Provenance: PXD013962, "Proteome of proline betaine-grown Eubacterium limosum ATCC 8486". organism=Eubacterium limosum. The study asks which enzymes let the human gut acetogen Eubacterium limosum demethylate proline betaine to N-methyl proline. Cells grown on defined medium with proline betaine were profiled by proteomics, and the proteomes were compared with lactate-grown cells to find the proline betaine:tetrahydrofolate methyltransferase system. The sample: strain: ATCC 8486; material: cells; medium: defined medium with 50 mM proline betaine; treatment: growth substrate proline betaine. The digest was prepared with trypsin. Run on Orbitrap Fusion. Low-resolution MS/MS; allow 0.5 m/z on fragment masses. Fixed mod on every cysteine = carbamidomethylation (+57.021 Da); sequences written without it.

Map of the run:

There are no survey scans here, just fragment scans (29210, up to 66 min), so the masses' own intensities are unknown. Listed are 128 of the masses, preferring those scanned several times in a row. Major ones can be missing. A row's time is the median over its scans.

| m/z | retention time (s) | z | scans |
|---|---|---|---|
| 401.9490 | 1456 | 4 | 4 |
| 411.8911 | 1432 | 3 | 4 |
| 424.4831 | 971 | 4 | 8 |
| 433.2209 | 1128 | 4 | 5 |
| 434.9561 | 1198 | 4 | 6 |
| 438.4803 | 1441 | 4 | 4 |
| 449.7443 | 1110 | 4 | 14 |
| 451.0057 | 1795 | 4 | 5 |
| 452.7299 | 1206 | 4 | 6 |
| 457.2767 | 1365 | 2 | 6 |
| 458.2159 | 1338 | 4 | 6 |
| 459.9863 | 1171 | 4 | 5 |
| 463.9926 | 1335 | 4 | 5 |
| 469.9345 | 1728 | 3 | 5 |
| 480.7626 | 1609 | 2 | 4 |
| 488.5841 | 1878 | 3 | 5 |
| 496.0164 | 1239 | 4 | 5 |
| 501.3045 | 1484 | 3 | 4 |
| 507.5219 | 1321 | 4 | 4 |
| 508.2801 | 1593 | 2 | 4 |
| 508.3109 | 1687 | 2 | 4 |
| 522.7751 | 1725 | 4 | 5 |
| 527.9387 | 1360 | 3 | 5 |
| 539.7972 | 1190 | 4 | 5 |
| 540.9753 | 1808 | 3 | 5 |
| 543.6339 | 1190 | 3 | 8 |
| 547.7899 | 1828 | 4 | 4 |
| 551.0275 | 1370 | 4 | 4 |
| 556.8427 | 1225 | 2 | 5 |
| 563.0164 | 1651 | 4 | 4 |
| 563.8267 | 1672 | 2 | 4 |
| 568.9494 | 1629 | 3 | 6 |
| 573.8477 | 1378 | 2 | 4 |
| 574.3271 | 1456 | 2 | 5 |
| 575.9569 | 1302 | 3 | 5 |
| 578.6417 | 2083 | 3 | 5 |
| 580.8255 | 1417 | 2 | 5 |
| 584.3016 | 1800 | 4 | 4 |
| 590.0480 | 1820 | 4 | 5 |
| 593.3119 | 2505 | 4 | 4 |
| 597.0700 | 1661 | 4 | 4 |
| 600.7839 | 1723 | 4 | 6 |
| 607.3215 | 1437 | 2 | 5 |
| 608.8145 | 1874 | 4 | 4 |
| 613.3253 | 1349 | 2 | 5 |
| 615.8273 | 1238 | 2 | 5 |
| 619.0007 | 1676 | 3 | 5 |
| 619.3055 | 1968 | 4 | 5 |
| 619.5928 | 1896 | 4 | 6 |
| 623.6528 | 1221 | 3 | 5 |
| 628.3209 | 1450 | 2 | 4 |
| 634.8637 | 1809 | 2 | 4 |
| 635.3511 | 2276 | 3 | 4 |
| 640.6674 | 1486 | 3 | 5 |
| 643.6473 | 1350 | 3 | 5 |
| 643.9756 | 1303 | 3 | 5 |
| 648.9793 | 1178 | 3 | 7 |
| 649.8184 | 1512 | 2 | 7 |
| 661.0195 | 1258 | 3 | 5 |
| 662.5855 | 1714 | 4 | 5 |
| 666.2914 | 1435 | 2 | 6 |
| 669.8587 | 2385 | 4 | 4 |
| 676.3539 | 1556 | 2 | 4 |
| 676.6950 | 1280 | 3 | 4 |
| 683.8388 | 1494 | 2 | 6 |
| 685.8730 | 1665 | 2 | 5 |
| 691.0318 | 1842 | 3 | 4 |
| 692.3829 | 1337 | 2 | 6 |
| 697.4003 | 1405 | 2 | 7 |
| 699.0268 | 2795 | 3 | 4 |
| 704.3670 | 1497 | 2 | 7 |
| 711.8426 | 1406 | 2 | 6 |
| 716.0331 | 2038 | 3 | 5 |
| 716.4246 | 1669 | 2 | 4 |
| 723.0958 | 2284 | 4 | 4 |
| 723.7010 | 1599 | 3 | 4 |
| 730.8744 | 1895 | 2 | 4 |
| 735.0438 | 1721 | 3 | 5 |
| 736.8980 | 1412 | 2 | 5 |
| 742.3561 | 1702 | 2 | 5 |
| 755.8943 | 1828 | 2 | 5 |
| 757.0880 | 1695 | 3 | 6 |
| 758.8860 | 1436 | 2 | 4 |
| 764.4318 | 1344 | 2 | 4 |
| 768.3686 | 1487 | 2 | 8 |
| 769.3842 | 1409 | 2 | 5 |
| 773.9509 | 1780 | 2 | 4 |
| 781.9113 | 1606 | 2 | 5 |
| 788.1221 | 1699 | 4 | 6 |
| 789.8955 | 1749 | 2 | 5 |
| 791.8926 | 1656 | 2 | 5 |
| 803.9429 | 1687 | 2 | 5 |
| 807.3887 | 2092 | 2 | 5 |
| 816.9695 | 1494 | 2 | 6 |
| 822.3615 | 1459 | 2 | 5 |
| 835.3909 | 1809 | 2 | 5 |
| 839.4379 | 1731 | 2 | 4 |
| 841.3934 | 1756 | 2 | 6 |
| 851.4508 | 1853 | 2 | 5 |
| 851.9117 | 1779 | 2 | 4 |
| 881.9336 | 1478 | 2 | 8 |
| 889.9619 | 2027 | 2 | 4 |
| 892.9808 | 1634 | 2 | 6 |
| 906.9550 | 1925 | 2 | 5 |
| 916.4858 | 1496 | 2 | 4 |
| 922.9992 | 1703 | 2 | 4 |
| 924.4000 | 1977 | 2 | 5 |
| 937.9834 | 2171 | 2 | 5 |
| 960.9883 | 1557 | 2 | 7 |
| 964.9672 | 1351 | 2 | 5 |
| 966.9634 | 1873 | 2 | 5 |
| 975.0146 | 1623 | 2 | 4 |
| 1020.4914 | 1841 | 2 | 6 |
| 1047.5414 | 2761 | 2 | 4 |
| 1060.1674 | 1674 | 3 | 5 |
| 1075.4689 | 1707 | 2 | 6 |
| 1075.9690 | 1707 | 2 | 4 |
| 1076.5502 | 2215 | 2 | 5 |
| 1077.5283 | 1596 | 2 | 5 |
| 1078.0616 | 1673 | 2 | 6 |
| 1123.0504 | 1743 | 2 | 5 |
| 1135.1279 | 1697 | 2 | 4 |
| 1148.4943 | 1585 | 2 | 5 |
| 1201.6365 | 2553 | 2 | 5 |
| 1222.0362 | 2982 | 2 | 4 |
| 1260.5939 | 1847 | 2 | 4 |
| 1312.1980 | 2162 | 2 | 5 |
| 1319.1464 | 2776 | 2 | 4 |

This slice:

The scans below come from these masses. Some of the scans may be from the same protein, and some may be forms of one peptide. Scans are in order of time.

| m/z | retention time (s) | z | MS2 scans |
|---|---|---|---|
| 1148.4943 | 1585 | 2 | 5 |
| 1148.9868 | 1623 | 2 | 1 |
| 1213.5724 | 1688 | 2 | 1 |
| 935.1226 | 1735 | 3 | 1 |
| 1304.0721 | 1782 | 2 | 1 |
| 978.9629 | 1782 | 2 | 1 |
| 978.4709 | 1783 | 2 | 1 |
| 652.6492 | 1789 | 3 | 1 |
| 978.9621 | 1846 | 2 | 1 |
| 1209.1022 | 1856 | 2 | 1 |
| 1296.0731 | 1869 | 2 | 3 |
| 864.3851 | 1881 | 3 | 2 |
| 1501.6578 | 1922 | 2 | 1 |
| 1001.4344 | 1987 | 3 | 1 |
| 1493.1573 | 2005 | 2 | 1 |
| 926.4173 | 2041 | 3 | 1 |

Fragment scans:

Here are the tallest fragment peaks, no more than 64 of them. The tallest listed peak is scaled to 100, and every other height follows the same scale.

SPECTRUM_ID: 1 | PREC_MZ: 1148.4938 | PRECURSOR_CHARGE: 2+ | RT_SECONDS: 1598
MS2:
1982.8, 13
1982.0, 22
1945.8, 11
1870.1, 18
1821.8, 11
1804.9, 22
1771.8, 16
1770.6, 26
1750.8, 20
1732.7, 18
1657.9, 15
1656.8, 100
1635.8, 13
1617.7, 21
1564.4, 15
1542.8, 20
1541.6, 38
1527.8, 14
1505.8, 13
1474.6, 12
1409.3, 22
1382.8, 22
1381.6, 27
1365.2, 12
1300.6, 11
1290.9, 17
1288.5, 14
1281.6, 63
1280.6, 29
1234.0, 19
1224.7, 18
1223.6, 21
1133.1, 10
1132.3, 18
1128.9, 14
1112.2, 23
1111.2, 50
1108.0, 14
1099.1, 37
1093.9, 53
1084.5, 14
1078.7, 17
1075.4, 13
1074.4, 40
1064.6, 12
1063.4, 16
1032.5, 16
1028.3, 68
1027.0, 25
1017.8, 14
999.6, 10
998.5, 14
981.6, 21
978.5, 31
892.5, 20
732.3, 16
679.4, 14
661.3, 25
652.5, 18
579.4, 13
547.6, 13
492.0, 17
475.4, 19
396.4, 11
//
Marked peaks: 1656.8 is y15, 1028.3 is y19++, 1541.6 is y14, 978.5 is y18++, 1280.6 is y12, 1381.6 is y13, 661.3 is y6, 1804.9 is b17-NH3, 1982.0 is b18, 1223.6 is y11, 1617.7 is b15-H2O, 892.5 is y8, 1750.8 is b16, 475.4 is y4, 1732.7 is b16-H2O, 1224.7 is y11 13C, 1290.9 is b12, 732.3 is y7, 1063.4 is y10, 1657.9 is y15 13C, 998.5 is b9-H2O, 1982.8 is b18 13C, 1635.8 is b15, 1064.6 is y10 13C, 1821.8 is b17
Match: IQVSVLDCTGCGNCADACPAK
Est. probability: 99%
Competing matches: none
Protein: Pyruvate:ferredoxin oxidoreductase (nifJ, A0AAC9W427)

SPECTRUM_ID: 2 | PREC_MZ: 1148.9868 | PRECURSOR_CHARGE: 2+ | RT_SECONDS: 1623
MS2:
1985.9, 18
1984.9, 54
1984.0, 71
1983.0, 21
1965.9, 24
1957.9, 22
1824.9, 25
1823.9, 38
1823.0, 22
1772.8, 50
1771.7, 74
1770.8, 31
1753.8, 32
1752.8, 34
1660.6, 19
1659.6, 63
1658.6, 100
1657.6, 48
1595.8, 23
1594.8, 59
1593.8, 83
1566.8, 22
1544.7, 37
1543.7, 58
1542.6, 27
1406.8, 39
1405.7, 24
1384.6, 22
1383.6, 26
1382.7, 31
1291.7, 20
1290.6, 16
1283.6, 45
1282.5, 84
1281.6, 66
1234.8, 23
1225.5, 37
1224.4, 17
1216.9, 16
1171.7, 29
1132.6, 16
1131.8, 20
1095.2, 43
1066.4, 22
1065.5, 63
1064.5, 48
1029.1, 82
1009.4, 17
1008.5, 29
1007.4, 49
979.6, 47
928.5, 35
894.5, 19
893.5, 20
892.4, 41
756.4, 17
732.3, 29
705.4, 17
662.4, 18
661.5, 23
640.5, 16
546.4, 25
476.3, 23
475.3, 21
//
Relative to scan 1, this peptide measures about 0.99 Da heavier. The peaks in common include that scan's b12, y4, y6, y7 and y8.
Marked peaks: 1281.6 is y12, 1007.4 is y9, 1064.5 is y10, 1657.6 is y15, 892.4 is y8, 1770.8 is y16, 1382.7 is y13, 732.3 is y7, 1008.5 is y9 13C, 1542.6 is y14, 1383.6 is y13 13C, 546.4 is y5, 1405.7 is b13, 661.5 is y6, 475.3 is y4, 893.5 is y8 13C, 1224.4 is y11, 1290.6 is b12, 640.5 is b6
Match: IQVSVLDCTGCGN[Deamidated]CADACPAK
Est. probability: 99%
Competing matches: none
Protein: Pyruvate:ferredoxin oxidoreductase (nifJ, A0AAC9W427)

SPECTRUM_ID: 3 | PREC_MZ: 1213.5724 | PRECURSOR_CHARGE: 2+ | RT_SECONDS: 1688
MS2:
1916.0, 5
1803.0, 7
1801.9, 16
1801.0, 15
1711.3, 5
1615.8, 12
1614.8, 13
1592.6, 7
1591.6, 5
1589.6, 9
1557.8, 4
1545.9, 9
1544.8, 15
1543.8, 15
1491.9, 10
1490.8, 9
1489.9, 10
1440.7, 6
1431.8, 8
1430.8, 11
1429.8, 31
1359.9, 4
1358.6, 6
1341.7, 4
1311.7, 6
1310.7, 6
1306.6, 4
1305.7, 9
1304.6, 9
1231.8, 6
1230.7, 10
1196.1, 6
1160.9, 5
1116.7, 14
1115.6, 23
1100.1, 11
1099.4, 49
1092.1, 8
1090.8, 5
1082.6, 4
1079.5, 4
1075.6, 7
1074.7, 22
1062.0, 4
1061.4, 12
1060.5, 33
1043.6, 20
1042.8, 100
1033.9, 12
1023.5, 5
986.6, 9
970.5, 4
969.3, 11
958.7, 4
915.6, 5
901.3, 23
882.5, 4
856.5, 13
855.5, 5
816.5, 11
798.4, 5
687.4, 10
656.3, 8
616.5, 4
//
Marked peaks: 1042.8 is y19++, 1099.4 is y20++, 1429.8 is y13, 1115.6 is y10, 1801.9 is y16, 1544.8 is y14, 1116.7 is y10 13C, 1615.8 is y15, 816.5 is y7, 1430.8 is y13 13C, 1230.7 is y11, 687.4 is y6, 986.6 is y9, 1545.9 is y14 13C, 1092.1 is b20++, 1803.0 is y16 13C, 1311.7 is b12, 1358.6 is y12, 1231.8 is y11 13C, 1440.7 is b13, 915.6 is y8, 798.4 is y7-H2O, 882.5 is b8, 616.5 is y5, 1341.7 is y12-NH3
Match: VEIPADWAN[Deamidated]AQDEAVEAKDEPK
Est. probability: 90%
Competing matches: VEIPADWANAQ[Deamidated]DEAVEAKDEPK (5%)
Too few site-determining ions to place the modification firmly.
Protein: Pyruvate:ferredoxin oxidoreductase (nifJ, A0AAC9W427)

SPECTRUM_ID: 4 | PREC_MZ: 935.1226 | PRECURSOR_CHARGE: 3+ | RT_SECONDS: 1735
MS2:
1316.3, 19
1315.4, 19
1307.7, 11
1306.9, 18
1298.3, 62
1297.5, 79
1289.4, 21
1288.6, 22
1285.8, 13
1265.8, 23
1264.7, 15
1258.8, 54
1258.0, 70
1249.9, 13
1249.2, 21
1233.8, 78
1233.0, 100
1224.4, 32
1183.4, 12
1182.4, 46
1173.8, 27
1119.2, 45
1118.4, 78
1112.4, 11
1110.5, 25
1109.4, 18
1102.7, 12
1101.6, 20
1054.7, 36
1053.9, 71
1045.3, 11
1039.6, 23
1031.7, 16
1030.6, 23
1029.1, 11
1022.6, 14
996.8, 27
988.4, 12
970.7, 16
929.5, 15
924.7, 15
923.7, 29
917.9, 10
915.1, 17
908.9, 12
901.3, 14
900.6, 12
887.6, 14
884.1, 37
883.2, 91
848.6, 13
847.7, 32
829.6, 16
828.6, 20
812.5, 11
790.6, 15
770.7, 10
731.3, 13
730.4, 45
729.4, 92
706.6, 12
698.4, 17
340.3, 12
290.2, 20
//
Marked peaks: 1233.0 is y21++, 729.4 is y6, 883.2 is y15++, 1297.5 is y22++, 1118.4 is y19++, 1053.9 is y18++, 1258.0 is b22++, 1182.4 is y20++, 730.4 is y6 13C, 847.7 is y14++, 996.8 is y17++, 1110.5 is b10, 1030.6 is y9, 1039.6 is b9, 1101.6 is y10, 828.6 is y7, 290.2 is y2, 1315.4 is b23++, 698.4 is b6, 1031.7 is y9 13C, 790.6 is y13++, 1264.7 is y11, 1022.6 is b9-NH3, 887.6 is b15++, 988.4 is b17++, 340.3 is b3, 1102.7 is y10 13C, 1029.1 is b18-H2O++, 812.5 is b7, 770.7 is b13++
Match: PLETQENQVANWEYATTVPVKDDR
Est. probability: 99%
Competing matches: none
Protein: Pyruvate:ferredoxin oxidoreductase (nifJ, A0AAC9W427)

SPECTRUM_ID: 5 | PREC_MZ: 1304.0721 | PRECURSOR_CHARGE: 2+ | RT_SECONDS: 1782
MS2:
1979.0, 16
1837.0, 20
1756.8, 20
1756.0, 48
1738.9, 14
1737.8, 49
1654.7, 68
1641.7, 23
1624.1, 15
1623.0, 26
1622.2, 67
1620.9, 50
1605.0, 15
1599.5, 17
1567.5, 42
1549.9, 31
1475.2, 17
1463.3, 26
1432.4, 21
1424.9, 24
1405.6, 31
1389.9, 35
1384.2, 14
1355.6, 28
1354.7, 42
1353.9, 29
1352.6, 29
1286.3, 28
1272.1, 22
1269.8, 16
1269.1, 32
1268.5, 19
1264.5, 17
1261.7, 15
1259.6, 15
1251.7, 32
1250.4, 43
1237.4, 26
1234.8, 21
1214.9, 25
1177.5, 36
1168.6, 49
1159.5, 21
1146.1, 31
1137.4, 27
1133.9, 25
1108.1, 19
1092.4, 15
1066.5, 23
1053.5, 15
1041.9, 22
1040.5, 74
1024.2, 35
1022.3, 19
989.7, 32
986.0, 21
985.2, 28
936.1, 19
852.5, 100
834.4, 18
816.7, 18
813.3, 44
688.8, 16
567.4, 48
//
Marked peaks: 852.5 is y7, 1040.5 is y9, 1654.7 is b16, 1168.6 is y11, 1737.8 is b17-H2O, 567.4 is y4, 1756.0 is b17, 1354.7 is y12, 1355.6 is y12 13C, 1641.7 is y15, 1756.8 is b17 13C, 834.4 is y7-H2O, 1053.5 is b10, 1738.9 is b17-H2O 13C
Match: M[Oxidation]MIANATGCSSIWGASTPSTPYCK
Est. probability: 60%
Competing matches: MM[Oxidation]IANATGCSSIWGASTPSTPYCK (25%)
Too few site-determining ions to place the modification firmly.
Protein: Pyruvate:ferredoxin oxidoreductase (nifJ, A0AAC9W427)

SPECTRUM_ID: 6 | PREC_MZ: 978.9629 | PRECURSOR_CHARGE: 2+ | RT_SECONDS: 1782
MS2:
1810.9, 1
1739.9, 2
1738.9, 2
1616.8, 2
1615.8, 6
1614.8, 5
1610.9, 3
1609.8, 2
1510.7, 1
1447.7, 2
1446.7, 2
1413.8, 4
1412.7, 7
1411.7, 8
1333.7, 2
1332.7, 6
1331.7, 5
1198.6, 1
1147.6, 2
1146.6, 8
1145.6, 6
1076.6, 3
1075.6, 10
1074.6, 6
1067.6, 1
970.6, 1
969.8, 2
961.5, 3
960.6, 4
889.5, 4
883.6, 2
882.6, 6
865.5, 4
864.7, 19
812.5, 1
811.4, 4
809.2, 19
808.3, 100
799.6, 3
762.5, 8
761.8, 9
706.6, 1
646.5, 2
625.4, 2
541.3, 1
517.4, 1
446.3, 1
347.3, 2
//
Compared with scan 3, this peptide measures about 469.22 Da lighter. Recurring here: that scan's b8. Shifted by that mass: that scan's y7 to 347.3 (y3 here), y8 to 446.3 (y4 here), y9 to 517.4 (y5 here), y10 to 646.5 (y6 here), y12 to 889.5 (y8 here).
Marked peaks: 808.3 is y15++, 864.7 is y16++ or b8-H2O, 1075.6 is y10, 1146.6 is y11, 882.6 is b8, 1615.8 is y15, 1332.7 is y12, 960.6 is y9, 811.4 is b7, 889.5 is y8, 799.6 is y15-H2O++, 1610.9 is b15, 961.5 is y9 13C, 1076.6 is y10 13C, 1447.7 is y13, 1616.8 is y15 13C, 625.4 is b6, 1333.7 is y12 13C, 1147.6 is y11 13C, 646.5 is y6, 883.6 is b8 13C, 347.3 is y3, 446.3 is y4, 812.5 is b7 13C, 517.4 is y5, 1810.9 is b17
Match: VEIPADWAN[Deamidated]AQDEAVEAK
Est. probability: 75%
Competing matches: VEIPADWANAQ[Deamidated]DEAVEAK (15%)
Too few site-determining ions to place the modification firmly.
Protein: Pyruvate:ferredoxin oxidoreductase (nifJ, A0AAC9W427)

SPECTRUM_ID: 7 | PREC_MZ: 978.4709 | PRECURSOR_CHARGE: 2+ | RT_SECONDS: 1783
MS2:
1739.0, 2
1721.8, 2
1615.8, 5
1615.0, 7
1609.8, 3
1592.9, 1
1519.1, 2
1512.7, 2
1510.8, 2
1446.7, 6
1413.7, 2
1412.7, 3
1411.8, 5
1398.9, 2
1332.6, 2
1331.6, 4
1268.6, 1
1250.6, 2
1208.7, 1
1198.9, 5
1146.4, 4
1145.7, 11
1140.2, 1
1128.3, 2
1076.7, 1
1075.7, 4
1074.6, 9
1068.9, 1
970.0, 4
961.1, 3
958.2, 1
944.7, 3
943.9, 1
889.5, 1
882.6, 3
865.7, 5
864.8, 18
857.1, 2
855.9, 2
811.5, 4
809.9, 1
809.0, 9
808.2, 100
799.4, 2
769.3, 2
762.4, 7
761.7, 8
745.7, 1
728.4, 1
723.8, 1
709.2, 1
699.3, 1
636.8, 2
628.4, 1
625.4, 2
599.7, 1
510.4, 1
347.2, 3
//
Compared with scan 3, this peptide measures about 470.20 Da lighter. The peaks in common include scan 3's b8. Shifted by that mass, divided by the ion's charge: scan 3's y14 to 1074.6 (y10 here), y15 to 1145.7 (y11 here), y16 to 1331.6 (y12 here), y19++ to 808.2 (y15++ here).
Marked peaks: 808.2 is y15++, 864.8 is y16++, 1145.7 is y11, 1074.6 is y10, 761.7 is y7, 1615.0 is y15, 1446.7 is y13, 1411.8 is a13, 1615.8 is y15 13C, 1075.7 is y10 13C, 1331.6 is y12, 811.5 is b7, 347.2 is y3, 1609.8 is b15, 882.6 is b8, 1332.6 is y12 13C, 1721.8 is b16-NH3, 1510.8 is b14, 625.4 is b6, 889.5 is y8
Match: VEIPADWANAQDEAVEAK
Est. probability: 99%
Competing matches: none
Protein: Pyruvate:ferredoxin oxidoreductase (nifJ, A0AAC9W427)

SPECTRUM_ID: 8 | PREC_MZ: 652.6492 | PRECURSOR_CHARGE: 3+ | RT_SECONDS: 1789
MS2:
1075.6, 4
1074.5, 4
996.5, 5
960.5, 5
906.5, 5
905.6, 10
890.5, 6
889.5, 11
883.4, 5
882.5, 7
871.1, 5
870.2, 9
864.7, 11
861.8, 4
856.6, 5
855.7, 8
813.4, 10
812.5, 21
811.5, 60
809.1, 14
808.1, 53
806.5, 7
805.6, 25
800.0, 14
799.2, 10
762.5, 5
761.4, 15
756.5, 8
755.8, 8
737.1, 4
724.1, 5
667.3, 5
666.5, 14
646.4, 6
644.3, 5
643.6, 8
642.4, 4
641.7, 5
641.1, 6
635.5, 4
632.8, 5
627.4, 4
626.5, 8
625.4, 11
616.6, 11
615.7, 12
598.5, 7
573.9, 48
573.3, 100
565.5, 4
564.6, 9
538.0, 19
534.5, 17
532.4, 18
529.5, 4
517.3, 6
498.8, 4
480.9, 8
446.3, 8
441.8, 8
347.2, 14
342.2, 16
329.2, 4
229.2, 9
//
The same neutral mass as scan 7, at another charge and at about the same time. Recurring here: scan 7's b7, b8, y3, y7, y8, y10, y15++ and y16++.
Marked peaks: 573.3 is y11++, 811.5 is b7, 808.1 is y15++, 805.6 is b15++, 812.5 is b7 13C, 538.0 is y10++, 534.5 is b10++, 342.2 is b3, 761.4 is y7, 347.2 is y3, 666.5 is y12++, 889.5 is y8, 625.4 is b6, 864.7 is y16++, 905.6 is b17++, 229.2 is b2, 870.2 is b16++, 446.3 is y4, 480.9 is y9++, 882.5 is b8, 598.5 is b11++, 646.4 is y6, 890.5 is y8 13C, 517.3 is y5, 996.5 is b9, 762.5 is y7 13C, 960.5 is y9, 883.4 is b8 13C, 1074.5 is y10, 498.8 is b9++, 329.2 is y3-H2O
Match: VEIPADWANAQDEAVEAK
Est. probability: 99%
Competing matches: none
Protein: Pyruvate:ferredoxin oxidoreductase (nifJ, A0AAC9W427)

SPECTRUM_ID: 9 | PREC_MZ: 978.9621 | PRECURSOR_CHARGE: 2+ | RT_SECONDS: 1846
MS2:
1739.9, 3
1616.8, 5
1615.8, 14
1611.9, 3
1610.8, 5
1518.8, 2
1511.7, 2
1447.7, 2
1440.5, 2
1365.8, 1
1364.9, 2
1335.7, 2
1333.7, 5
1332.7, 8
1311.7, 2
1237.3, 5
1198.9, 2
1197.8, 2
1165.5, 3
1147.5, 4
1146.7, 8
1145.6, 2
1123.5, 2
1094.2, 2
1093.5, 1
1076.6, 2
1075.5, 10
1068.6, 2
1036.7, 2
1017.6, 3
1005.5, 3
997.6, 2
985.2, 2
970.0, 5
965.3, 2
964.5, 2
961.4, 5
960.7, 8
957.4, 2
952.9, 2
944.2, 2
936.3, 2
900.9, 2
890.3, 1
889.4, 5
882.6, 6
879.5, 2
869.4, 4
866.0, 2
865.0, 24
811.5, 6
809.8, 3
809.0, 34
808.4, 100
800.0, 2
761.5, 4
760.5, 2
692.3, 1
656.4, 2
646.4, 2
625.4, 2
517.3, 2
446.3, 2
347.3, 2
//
Compared with scan 7, this peptide measures about 0.98 Da heavier. Recurring here: scan 7's b6, b7, b8, y3, y7, y8, y15++ and y16++.
Marked peaks: 808.4 is y15++, 865.0 is y16++, 1615.8 is y15, 1075.5 is y10, 1332.7 is y12, 1146.7 is y11, 960.7 is y9, 882.6 is b8, 811.5 is b7, 1333.7 is y12 13C, 1610.8 is b15, 1616.8 is y15 13C, 970.0 is precursor-H2O++, 889.4 is y8, 761.5 is y7, 1147.5 is y11 13C, 1739.9 is b16, 1611.9 is b15 13C, 1447.7 is y13, 997.6 is b9, 625.4 is b6, 1076.6 is y10 13C, 1068.6 is b10, 347.3 is y3, 1311.7 is b12, 446.3 is y4, 646.4 is y6, 890.3 is y8 13C
Match: VEIPADWAN[Deamidated]AQDEAVEAK
Est. probability: 95%
Competing matches: none
Protein: Pyruvate:ferredoxin oxidoreductase (nifJ, A0AAC9W427)

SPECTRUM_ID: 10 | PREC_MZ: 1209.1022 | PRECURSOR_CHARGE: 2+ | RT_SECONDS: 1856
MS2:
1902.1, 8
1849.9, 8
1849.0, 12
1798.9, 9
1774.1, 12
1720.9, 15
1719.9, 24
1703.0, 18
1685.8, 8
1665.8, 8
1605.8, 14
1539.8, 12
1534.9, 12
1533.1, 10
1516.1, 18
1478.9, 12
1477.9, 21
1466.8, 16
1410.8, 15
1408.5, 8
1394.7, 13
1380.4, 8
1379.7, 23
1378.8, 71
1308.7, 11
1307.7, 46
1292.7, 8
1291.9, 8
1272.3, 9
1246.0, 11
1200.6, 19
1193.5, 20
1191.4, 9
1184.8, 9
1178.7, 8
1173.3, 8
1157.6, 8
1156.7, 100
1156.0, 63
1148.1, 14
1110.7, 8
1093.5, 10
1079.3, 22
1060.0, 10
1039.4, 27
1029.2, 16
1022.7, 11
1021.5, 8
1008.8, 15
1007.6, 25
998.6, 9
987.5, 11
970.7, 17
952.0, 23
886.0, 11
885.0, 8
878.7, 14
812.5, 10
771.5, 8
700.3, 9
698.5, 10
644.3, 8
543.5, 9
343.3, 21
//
Relative to scan 4, the neutral mass is about 386.16 Da lighter. Recurring here: scan 4's b7, b9 and b10. Moved by the same mass: scan 4's y6 to 343.3 (y3 here), y9 to 644.3 (y6 here), y11 to 878.7 (y8 here).
Marked peaks: 1378.8 is y12, 1307.7 is y11, 1039.4 is b9, 1007.6 is y9, 1719.9 is y15, 1379.7 is y12 13C, 1477.9 is y13, 343.3 is y3, 1193.5 is y10, 1703.0 is b14 or y15-NH3, 1720.9 is y15 13C, 1410.8 is b12, 1008.8 is y9 13C, 878.7 is y8, 1605.8 is y14, 1774.1 is b15, 1849.0 is y16, 1478.9 is y13 13C, 1539.8 is b13, 1308.7 is y11 13C, 1022.7 is b9-NH3, 1093.5 is b10-NH3, 698.5 is b6 or y7-NH3, 812.5 is b7, 543.5 is y5, 1021.5 is b9-H2O, 1110.7 is b10, 1685.8 is b14-NH3, 1849.9 is y16 13C, 644.3 is y6
Match: PLETQENQVANWEYATTVPVK
Est. probability: 99%
Competing matches: none
Protein: Pyruvate:ferredoxin oxidoreductase (nifJ, A0AAC9W427)

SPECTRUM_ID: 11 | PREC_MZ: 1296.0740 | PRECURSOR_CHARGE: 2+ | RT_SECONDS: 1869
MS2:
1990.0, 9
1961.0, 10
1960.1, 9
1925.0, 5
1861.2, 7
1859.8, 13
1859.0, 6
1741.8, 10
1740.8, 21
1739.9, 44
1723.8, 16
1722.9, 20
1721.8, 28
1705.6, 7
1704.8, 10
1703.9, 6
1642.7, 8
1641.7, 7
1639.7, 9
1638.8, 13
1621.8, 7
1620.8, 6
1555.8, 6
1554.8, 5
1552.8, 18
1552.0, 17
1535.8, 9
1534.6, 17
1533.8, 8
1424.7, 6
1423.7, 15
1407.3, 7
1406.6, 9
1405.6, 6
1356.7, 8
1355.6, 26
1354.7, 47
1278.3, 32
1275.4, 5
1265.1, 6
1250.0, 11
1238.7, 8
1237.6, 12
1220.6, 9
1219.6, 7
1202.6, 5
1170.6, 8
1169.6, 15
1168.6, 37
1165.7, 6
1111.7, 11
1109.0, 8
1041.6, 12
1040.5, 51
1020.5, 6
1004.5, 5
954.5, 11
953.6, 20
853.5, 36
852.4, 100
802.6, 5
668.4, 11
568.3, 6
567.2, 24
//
Marked peaks: 852.4 is y7, 1040.5 is y9, 1354.7 is y12, 1739.9 is b17, 1168.6 is y11, 853.5 is y7 13C, 1721.8 is b17-H2O, 1355.6 is y12 13C, 567.2 is y4, 1740.8 is b17 13C, 953.6 is y8, 1722.9 is b17-H2O 13C, 1534.6 is b15-NH3, 1423.7 is b13, 1169.6 is y11 13C, 1638.8 is b16, 1237.6 is b12, 1041.6 is y9 13C, 1111.7 is y10, 668.4 is y5, 954.5 is y8 13C, 1961.0 is y18 13C, 1639.7 is b16 13C, 1220.6 is b12-NH3, 1960.1 is y18, 1535.8 is b15-NH3 13C, 1406.6 is b13-NH3, 1642.7 is y15 13C, 1238.7 is b12 13C, 1533.8 is b15-H2O, 1641.7 is y15, 1219.6 is b12-H2O, 1621.8 is b16-NH3, 1859.0 is y17, 1620.8 is b16-H2O, 1424.7 is b13 13C, 1405.6 is b13-H2O, 568.3 is y4 13C, 1020.5 is b10-NH3, 1554.8 is y14
Match: MMIANATGCSSIWGASTPSTPYCK
Est. probability: 99%
Competing matches: none
Protein: Pyruvate:ferredoxin oxidoreductase (nifJ, A0AAC9W427)

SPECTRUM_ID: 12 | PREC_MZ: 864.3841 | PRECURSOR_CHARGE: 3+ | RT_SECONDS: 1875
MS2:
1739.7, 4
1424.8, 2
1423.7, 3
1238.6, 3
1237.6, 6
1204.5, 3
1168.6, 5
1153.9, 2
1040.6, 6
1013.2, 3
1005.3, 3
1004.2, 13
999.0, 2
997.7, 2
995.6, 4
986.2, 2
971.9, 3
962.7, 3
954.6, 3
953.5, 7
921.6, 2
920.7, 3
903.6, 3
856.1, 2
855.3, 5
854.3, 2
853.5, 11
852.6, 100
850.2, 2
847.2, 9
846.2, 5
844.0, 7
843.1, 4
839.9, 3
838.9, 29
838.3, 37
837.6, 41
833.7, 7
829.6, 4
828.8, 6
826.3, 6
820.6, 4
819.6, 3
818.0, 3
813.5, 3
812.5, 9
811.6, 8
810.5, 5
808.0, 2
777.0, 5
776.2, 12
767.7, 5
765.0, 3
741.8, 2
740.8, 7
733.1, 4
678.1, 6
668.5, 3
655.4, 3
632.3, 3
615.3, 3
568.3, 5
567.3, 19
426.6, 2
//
The same neutral mass as scan 11, at another charge and at about the same time. Recurring here: scan 11's b13, b17, y4, y5, y7, y8, y9 and y11.
Marked peaks: 852.6 is y7, 567.3 is y4, 1004.2 is b20-H2O++, 776.2 is b15++, 853.5 is y7 13C, 812.5 is y15-H2O++, 953.5 is y8, 1040.6 is y9, 1237.6 is b12, 568.3 is y4 13C, 1168.6 is y11, 1739.7 is b17, 632.3 is b6, 1423.7 is b13, 1238.6 is b12 13C, 954.6 is y8 13C, 615.3 is b6-NH3, 668.5 is y5, 1013.2 is b20++, 1424.8 is b13 13C
Match: MMIANATGCSSIWGASTPSTPYCK
Est. probability: 90%
Competing matches: none
Protein: Pyruvate:ferredoxin oxidoreductase (nifJ, A0AAC9W427)

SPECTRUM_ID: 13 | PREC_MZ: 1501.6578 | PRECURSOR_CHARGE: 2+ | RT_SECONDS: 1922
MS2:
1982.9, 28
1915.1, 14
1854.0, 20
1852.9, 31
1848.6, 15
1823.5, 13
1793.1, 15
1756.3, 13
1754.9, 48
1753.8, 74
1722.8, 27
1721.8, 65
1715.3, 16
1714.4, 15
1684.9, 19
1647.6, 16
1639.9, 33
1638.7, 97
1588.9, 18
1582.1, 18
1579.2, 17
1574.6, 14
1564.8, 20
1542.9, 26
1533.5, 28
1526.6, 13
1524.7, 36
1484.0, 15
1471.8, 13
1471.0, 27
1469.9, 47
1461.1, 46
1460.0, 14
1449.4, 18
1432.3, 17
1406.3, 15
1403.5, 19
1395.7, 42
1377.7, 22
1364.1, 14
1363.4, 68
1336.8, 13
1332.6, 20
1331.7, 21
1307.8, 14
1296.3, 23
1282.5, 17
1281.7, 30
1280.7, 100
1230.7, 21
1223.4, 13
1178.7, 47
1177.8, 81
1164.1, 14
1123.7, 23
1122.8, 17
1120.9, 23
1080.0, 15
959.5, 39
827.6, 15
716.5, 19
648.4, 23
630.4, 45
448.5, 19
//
Marked peaks: 1280.7 is y12, 1638.7 is y15, 1177.8 is y22++, 1753.8 is y16, 1363.4 is y26++, 1721.8 is b16, 1754.9 is y16 13C, 630.4 is b6-H2O, 1395.7 is y13, 959.5 is y9, 1524.7 is y14, 1639.9 is y15 13C, 1852.9 is y17, 1281.7 is y12 13C, 1982.9 is y18-NH3, 1722.8 is b16 13C, 648.4 is b6, 1377.7 is y13-H2O, 1230.7 is b12-H2O, 1854.0 is y17 13C, 1588.9 is b15-H2O, 827.6 is b8-NH3
Match: FEGNSIPVSAFVDNEDGTYM[Oxidation]AGSSAYEK as its M+1 isotope
Est. probability: 90%
Competing matches: none
Protein: Pyruvate:ferredoxin oxidoreductase (nifJ, A0AAC9W427)

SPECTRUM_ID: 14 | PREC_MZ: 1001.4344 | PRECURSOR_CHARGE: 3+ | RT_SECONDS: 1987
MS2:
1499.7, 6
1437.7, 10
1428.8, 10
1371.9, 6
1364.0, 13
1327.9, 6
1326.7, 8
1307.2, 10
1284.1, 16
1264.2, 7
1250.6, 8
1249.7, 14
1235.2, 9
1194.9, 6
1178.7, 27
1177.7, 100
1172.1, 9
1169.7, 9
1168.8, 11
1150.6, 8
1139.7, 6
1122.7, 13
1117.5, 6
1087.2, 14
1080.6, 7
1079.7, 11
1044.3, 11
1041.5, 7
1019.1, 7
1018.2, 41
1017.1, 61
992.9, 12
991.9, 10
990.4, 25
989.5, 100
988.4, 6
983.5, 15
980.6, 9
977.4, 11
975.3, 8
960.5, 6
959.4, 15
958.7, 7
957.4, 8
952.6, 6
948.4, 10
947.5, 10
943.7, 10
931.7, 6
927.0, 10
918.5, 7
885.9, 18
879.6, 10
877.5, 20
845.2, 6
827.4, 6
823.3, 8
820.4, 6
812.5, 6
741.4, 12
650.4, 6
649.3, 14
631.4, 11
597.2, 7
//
Marked peaks: 1177.7 is y22++, 877.5 is y16++, 959.4 is y9, 1087.2 is b20-H2O++, 649.3 is b6, 1249.7 is b12, 1364.0 is y26++ or b26++, 741.4 is y7, 1079.7 is y20++, 631.4 is b6-H2O, 927.0 is y17++, 1150.6 is b11, 1250.6 is b12 13C, 597.2 is y5, 812.5 is y8, 960.5 is y9 13C, 827.4 is b8-H2O, 650.4 is b6 13C
Match: FEGN[Deamidated]SIPVSAFVDNEDGTYM[Oxidation]AGSSAYEK
Est. probability: 80%
Competing matches: none
Protein: Pyruvate:ferredoxin oxidoreductase (nifJ, A0AAC9W427), if the peptide is right

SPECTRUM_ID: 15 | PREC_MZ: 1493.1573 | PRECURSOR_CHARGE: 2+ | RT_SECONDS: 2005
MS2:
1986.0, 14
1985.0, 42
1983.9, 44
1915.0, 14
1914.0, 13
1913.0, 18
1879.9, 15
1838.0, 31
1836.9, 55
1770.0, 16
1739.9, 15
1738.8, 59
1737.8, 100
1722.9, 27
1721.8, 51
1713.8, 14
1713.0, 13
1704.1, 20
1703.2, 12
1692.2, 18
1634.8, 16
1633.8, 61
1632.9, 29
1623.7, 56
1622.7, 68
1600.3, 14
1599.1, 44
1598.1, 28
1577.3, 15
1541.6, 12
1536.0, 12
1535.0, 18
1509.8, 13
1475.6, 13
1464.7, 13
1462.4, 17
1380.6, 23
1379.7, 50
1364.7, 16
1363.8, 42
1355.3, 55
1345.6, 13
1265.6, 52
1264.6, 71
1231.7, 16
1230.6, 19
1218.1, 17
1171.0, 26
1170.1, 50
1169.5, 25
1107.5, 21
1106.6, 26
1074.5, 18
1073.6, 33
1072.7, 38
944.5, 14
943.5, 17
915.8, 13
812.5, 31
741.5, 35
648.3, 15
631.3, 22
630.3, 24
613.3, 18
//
Marked peaks: 1737.8 is y16, 1264.6 is y12, 1622.7 is y15, 1738.8 is y16 13C, 1623.7 is y15 13C, 1355.3 is y26++, 1836.9 is y17, 1265.6 is y12 13C, 1721.8 is b16, 1379.7 is y13, 1983.9 is y18, 1985.0 is y18 13C, 1363.8 is b13, 741.5 is y7, 1838.0 is y17 13C, 812.5 is y8, 1722.9 is b16 13C, 1106.6 is y10, 630.3 is b6-H2O, 1380.6 is y13 13C, 1107.5 is y10 13C, 1230.6 is b12-H2O, 943.5 is y9, 1364.7 is b13 13C, 648.3 is b6, 1879.9 is b18, 1345.6 is b13-H2O
Match: FEGNSIPVSAFVDNEDGTYMAGSSAYEK
Est. probability: 90%
Competing matches: none
Protein: Pyruvate:ferredoxin oxidoreductase (nifJ, A0AAC9W427)

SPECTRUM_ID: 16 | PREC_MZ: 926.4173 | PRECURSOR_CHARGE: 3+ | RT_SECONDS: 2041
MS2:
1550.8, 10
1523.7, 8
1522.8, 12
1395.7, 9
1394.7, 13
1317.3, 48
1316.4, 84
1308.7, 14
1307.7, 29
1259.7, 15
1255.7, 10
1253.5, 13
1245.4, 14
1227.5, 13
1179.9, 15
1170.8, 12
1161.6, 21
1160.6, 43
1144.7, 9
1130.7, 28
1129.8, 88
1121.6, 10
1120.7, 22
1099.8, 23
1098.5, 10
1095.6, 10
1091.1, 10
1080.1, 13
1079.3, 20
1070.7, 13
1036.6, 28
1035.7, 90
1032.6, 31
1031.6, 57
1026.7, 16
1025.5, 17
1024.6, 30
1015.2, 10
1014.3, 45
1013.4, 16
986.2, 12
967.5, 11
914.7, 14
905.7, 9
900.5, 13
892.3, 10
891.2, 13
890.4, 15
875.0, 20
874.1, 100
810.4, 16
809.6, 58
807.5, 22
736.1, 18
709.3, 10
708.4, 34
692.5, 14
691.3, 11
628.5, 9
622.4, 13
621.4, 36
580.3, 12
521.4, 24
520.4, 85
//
Marked peaks: 874.1 is y16++, 1035.7 is y19++, 1129.8 is b21++, 520.4 is y4, 1316.4 is b24++, 809.6 is y15++, 1031.6 is b9, 1014.3 is b19++, 1160.6 is b10, 621.4 is y5, 708.4 is b6, 1032.6 is b9 13C, 1024.6 is y9, 1307.7 is b11, 521.4 is y4 13C, 1099.8 is y20++, 1120.7 is b21-H2O++, 807.5 is y7, 1161.6 is b10 13C, 1079.3 is b20++, 736.1 is y14++, 1025.5 is y9 13C, 1259.7 is b23++, 1179.9 is y21++, 1308.7 is b11 13C, 692.5 is y13++, 1253.5 is y22++, 1394.7 is b12, 622.4 is y5 13C, 900.5 is b8-H2O, 1522.8 is b14, 986.2 is b18++, 580.3 is b5, 1170.8 is y21-H2O++, 691.3 is b6-NH3, 967.5 is y8, 709.3 is b6 13C, 1255.7 is y11, 1095.6 is y10, 628.5 is y11++, 1395.7 is b12 13C, 1523.7 is b14 13C
Match: GSQFCQPLLEFSGACAGCGETPYIK
Est. probability: 99%
Competing matches: none
Protein: Pyruvate:ferredoxin oxidoreductase (nifJ, A0AAC9W427)

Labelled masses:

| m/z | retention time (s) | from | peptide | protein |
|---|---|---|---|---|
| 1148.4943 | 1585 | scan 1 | IQVSVLDCTGCGNCADACPAK | nifJ |
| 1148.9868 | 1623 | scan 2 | IQVSVLDCTGCGN[Deamidated]CADACPAK | nifJ |
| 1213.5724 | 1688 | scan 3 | VEIPADWAN[Deamidated]AQDEAVEAKDEPK (site uncertain) | nifJ |
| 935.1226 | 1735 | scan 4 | PLETQENQVANWEYATTVPVKDDR | nifJ |
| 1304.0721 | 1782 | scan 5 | M[Oxidation]MIANATGCSSIWGASTPSTPYCK (site uncertain) | nifJ |
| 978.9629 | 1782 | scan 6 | VEIPADWAN[Deamidated]AQDEAVEAK (site uncertain) | nifJ |
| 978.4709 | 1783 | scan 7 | VEIPADWANAQDEAVEAK | nifJ |
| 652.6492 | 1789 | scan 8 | VEIPADWANAQDEAVEAK | nifJ |
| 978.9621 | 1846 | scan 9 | VEIPADWAN[Deamidated]AQDEAVEAK | nifJ |
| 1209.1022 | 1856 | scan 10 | PLETQENQVANWEYATTVPVK | nifJ |
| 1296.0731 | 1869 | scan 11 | MMIANATGCSSIWGASTPSTPYCK | nifJ |
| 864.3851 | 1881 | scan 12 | MMIANATGCSSIWGASTPSTPYCK | nifJ |
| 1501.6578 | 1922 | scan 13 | FEGNSIPVSAFVDNEDGTYM[Oxidation]AGSSAYEK as its M+1 isotope | nifJ |
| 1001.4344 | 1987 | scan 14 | FEGN[Deamidated]SIPVSAFVDNEDGTYM[Oxidation]AGSSAYEK (uncertain) | nifJ, if the peptide is right |
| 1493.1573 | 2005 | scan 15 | FEGNSIPVSAFVDNEDGTYMAGSSAYEK | nifJ |
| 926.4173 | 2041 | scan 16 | GSQFCQPLLEFSGACAGCGETPYIK | nifJ |

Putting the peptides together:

- Scans 1, 2, 3, 4, 5, 6, 7, 8, 9, 10, 11, 12, 13, 15 and 16: 8 peptides of Pyruvate:ferredoxin oxidoreductase (nifJ, A0AAC9W427). These scans cover residues 616-637, 649-676, 740-760, 768-791, 799-823 and 833-856 of its 1178 residues. Scan 14 may belong here too.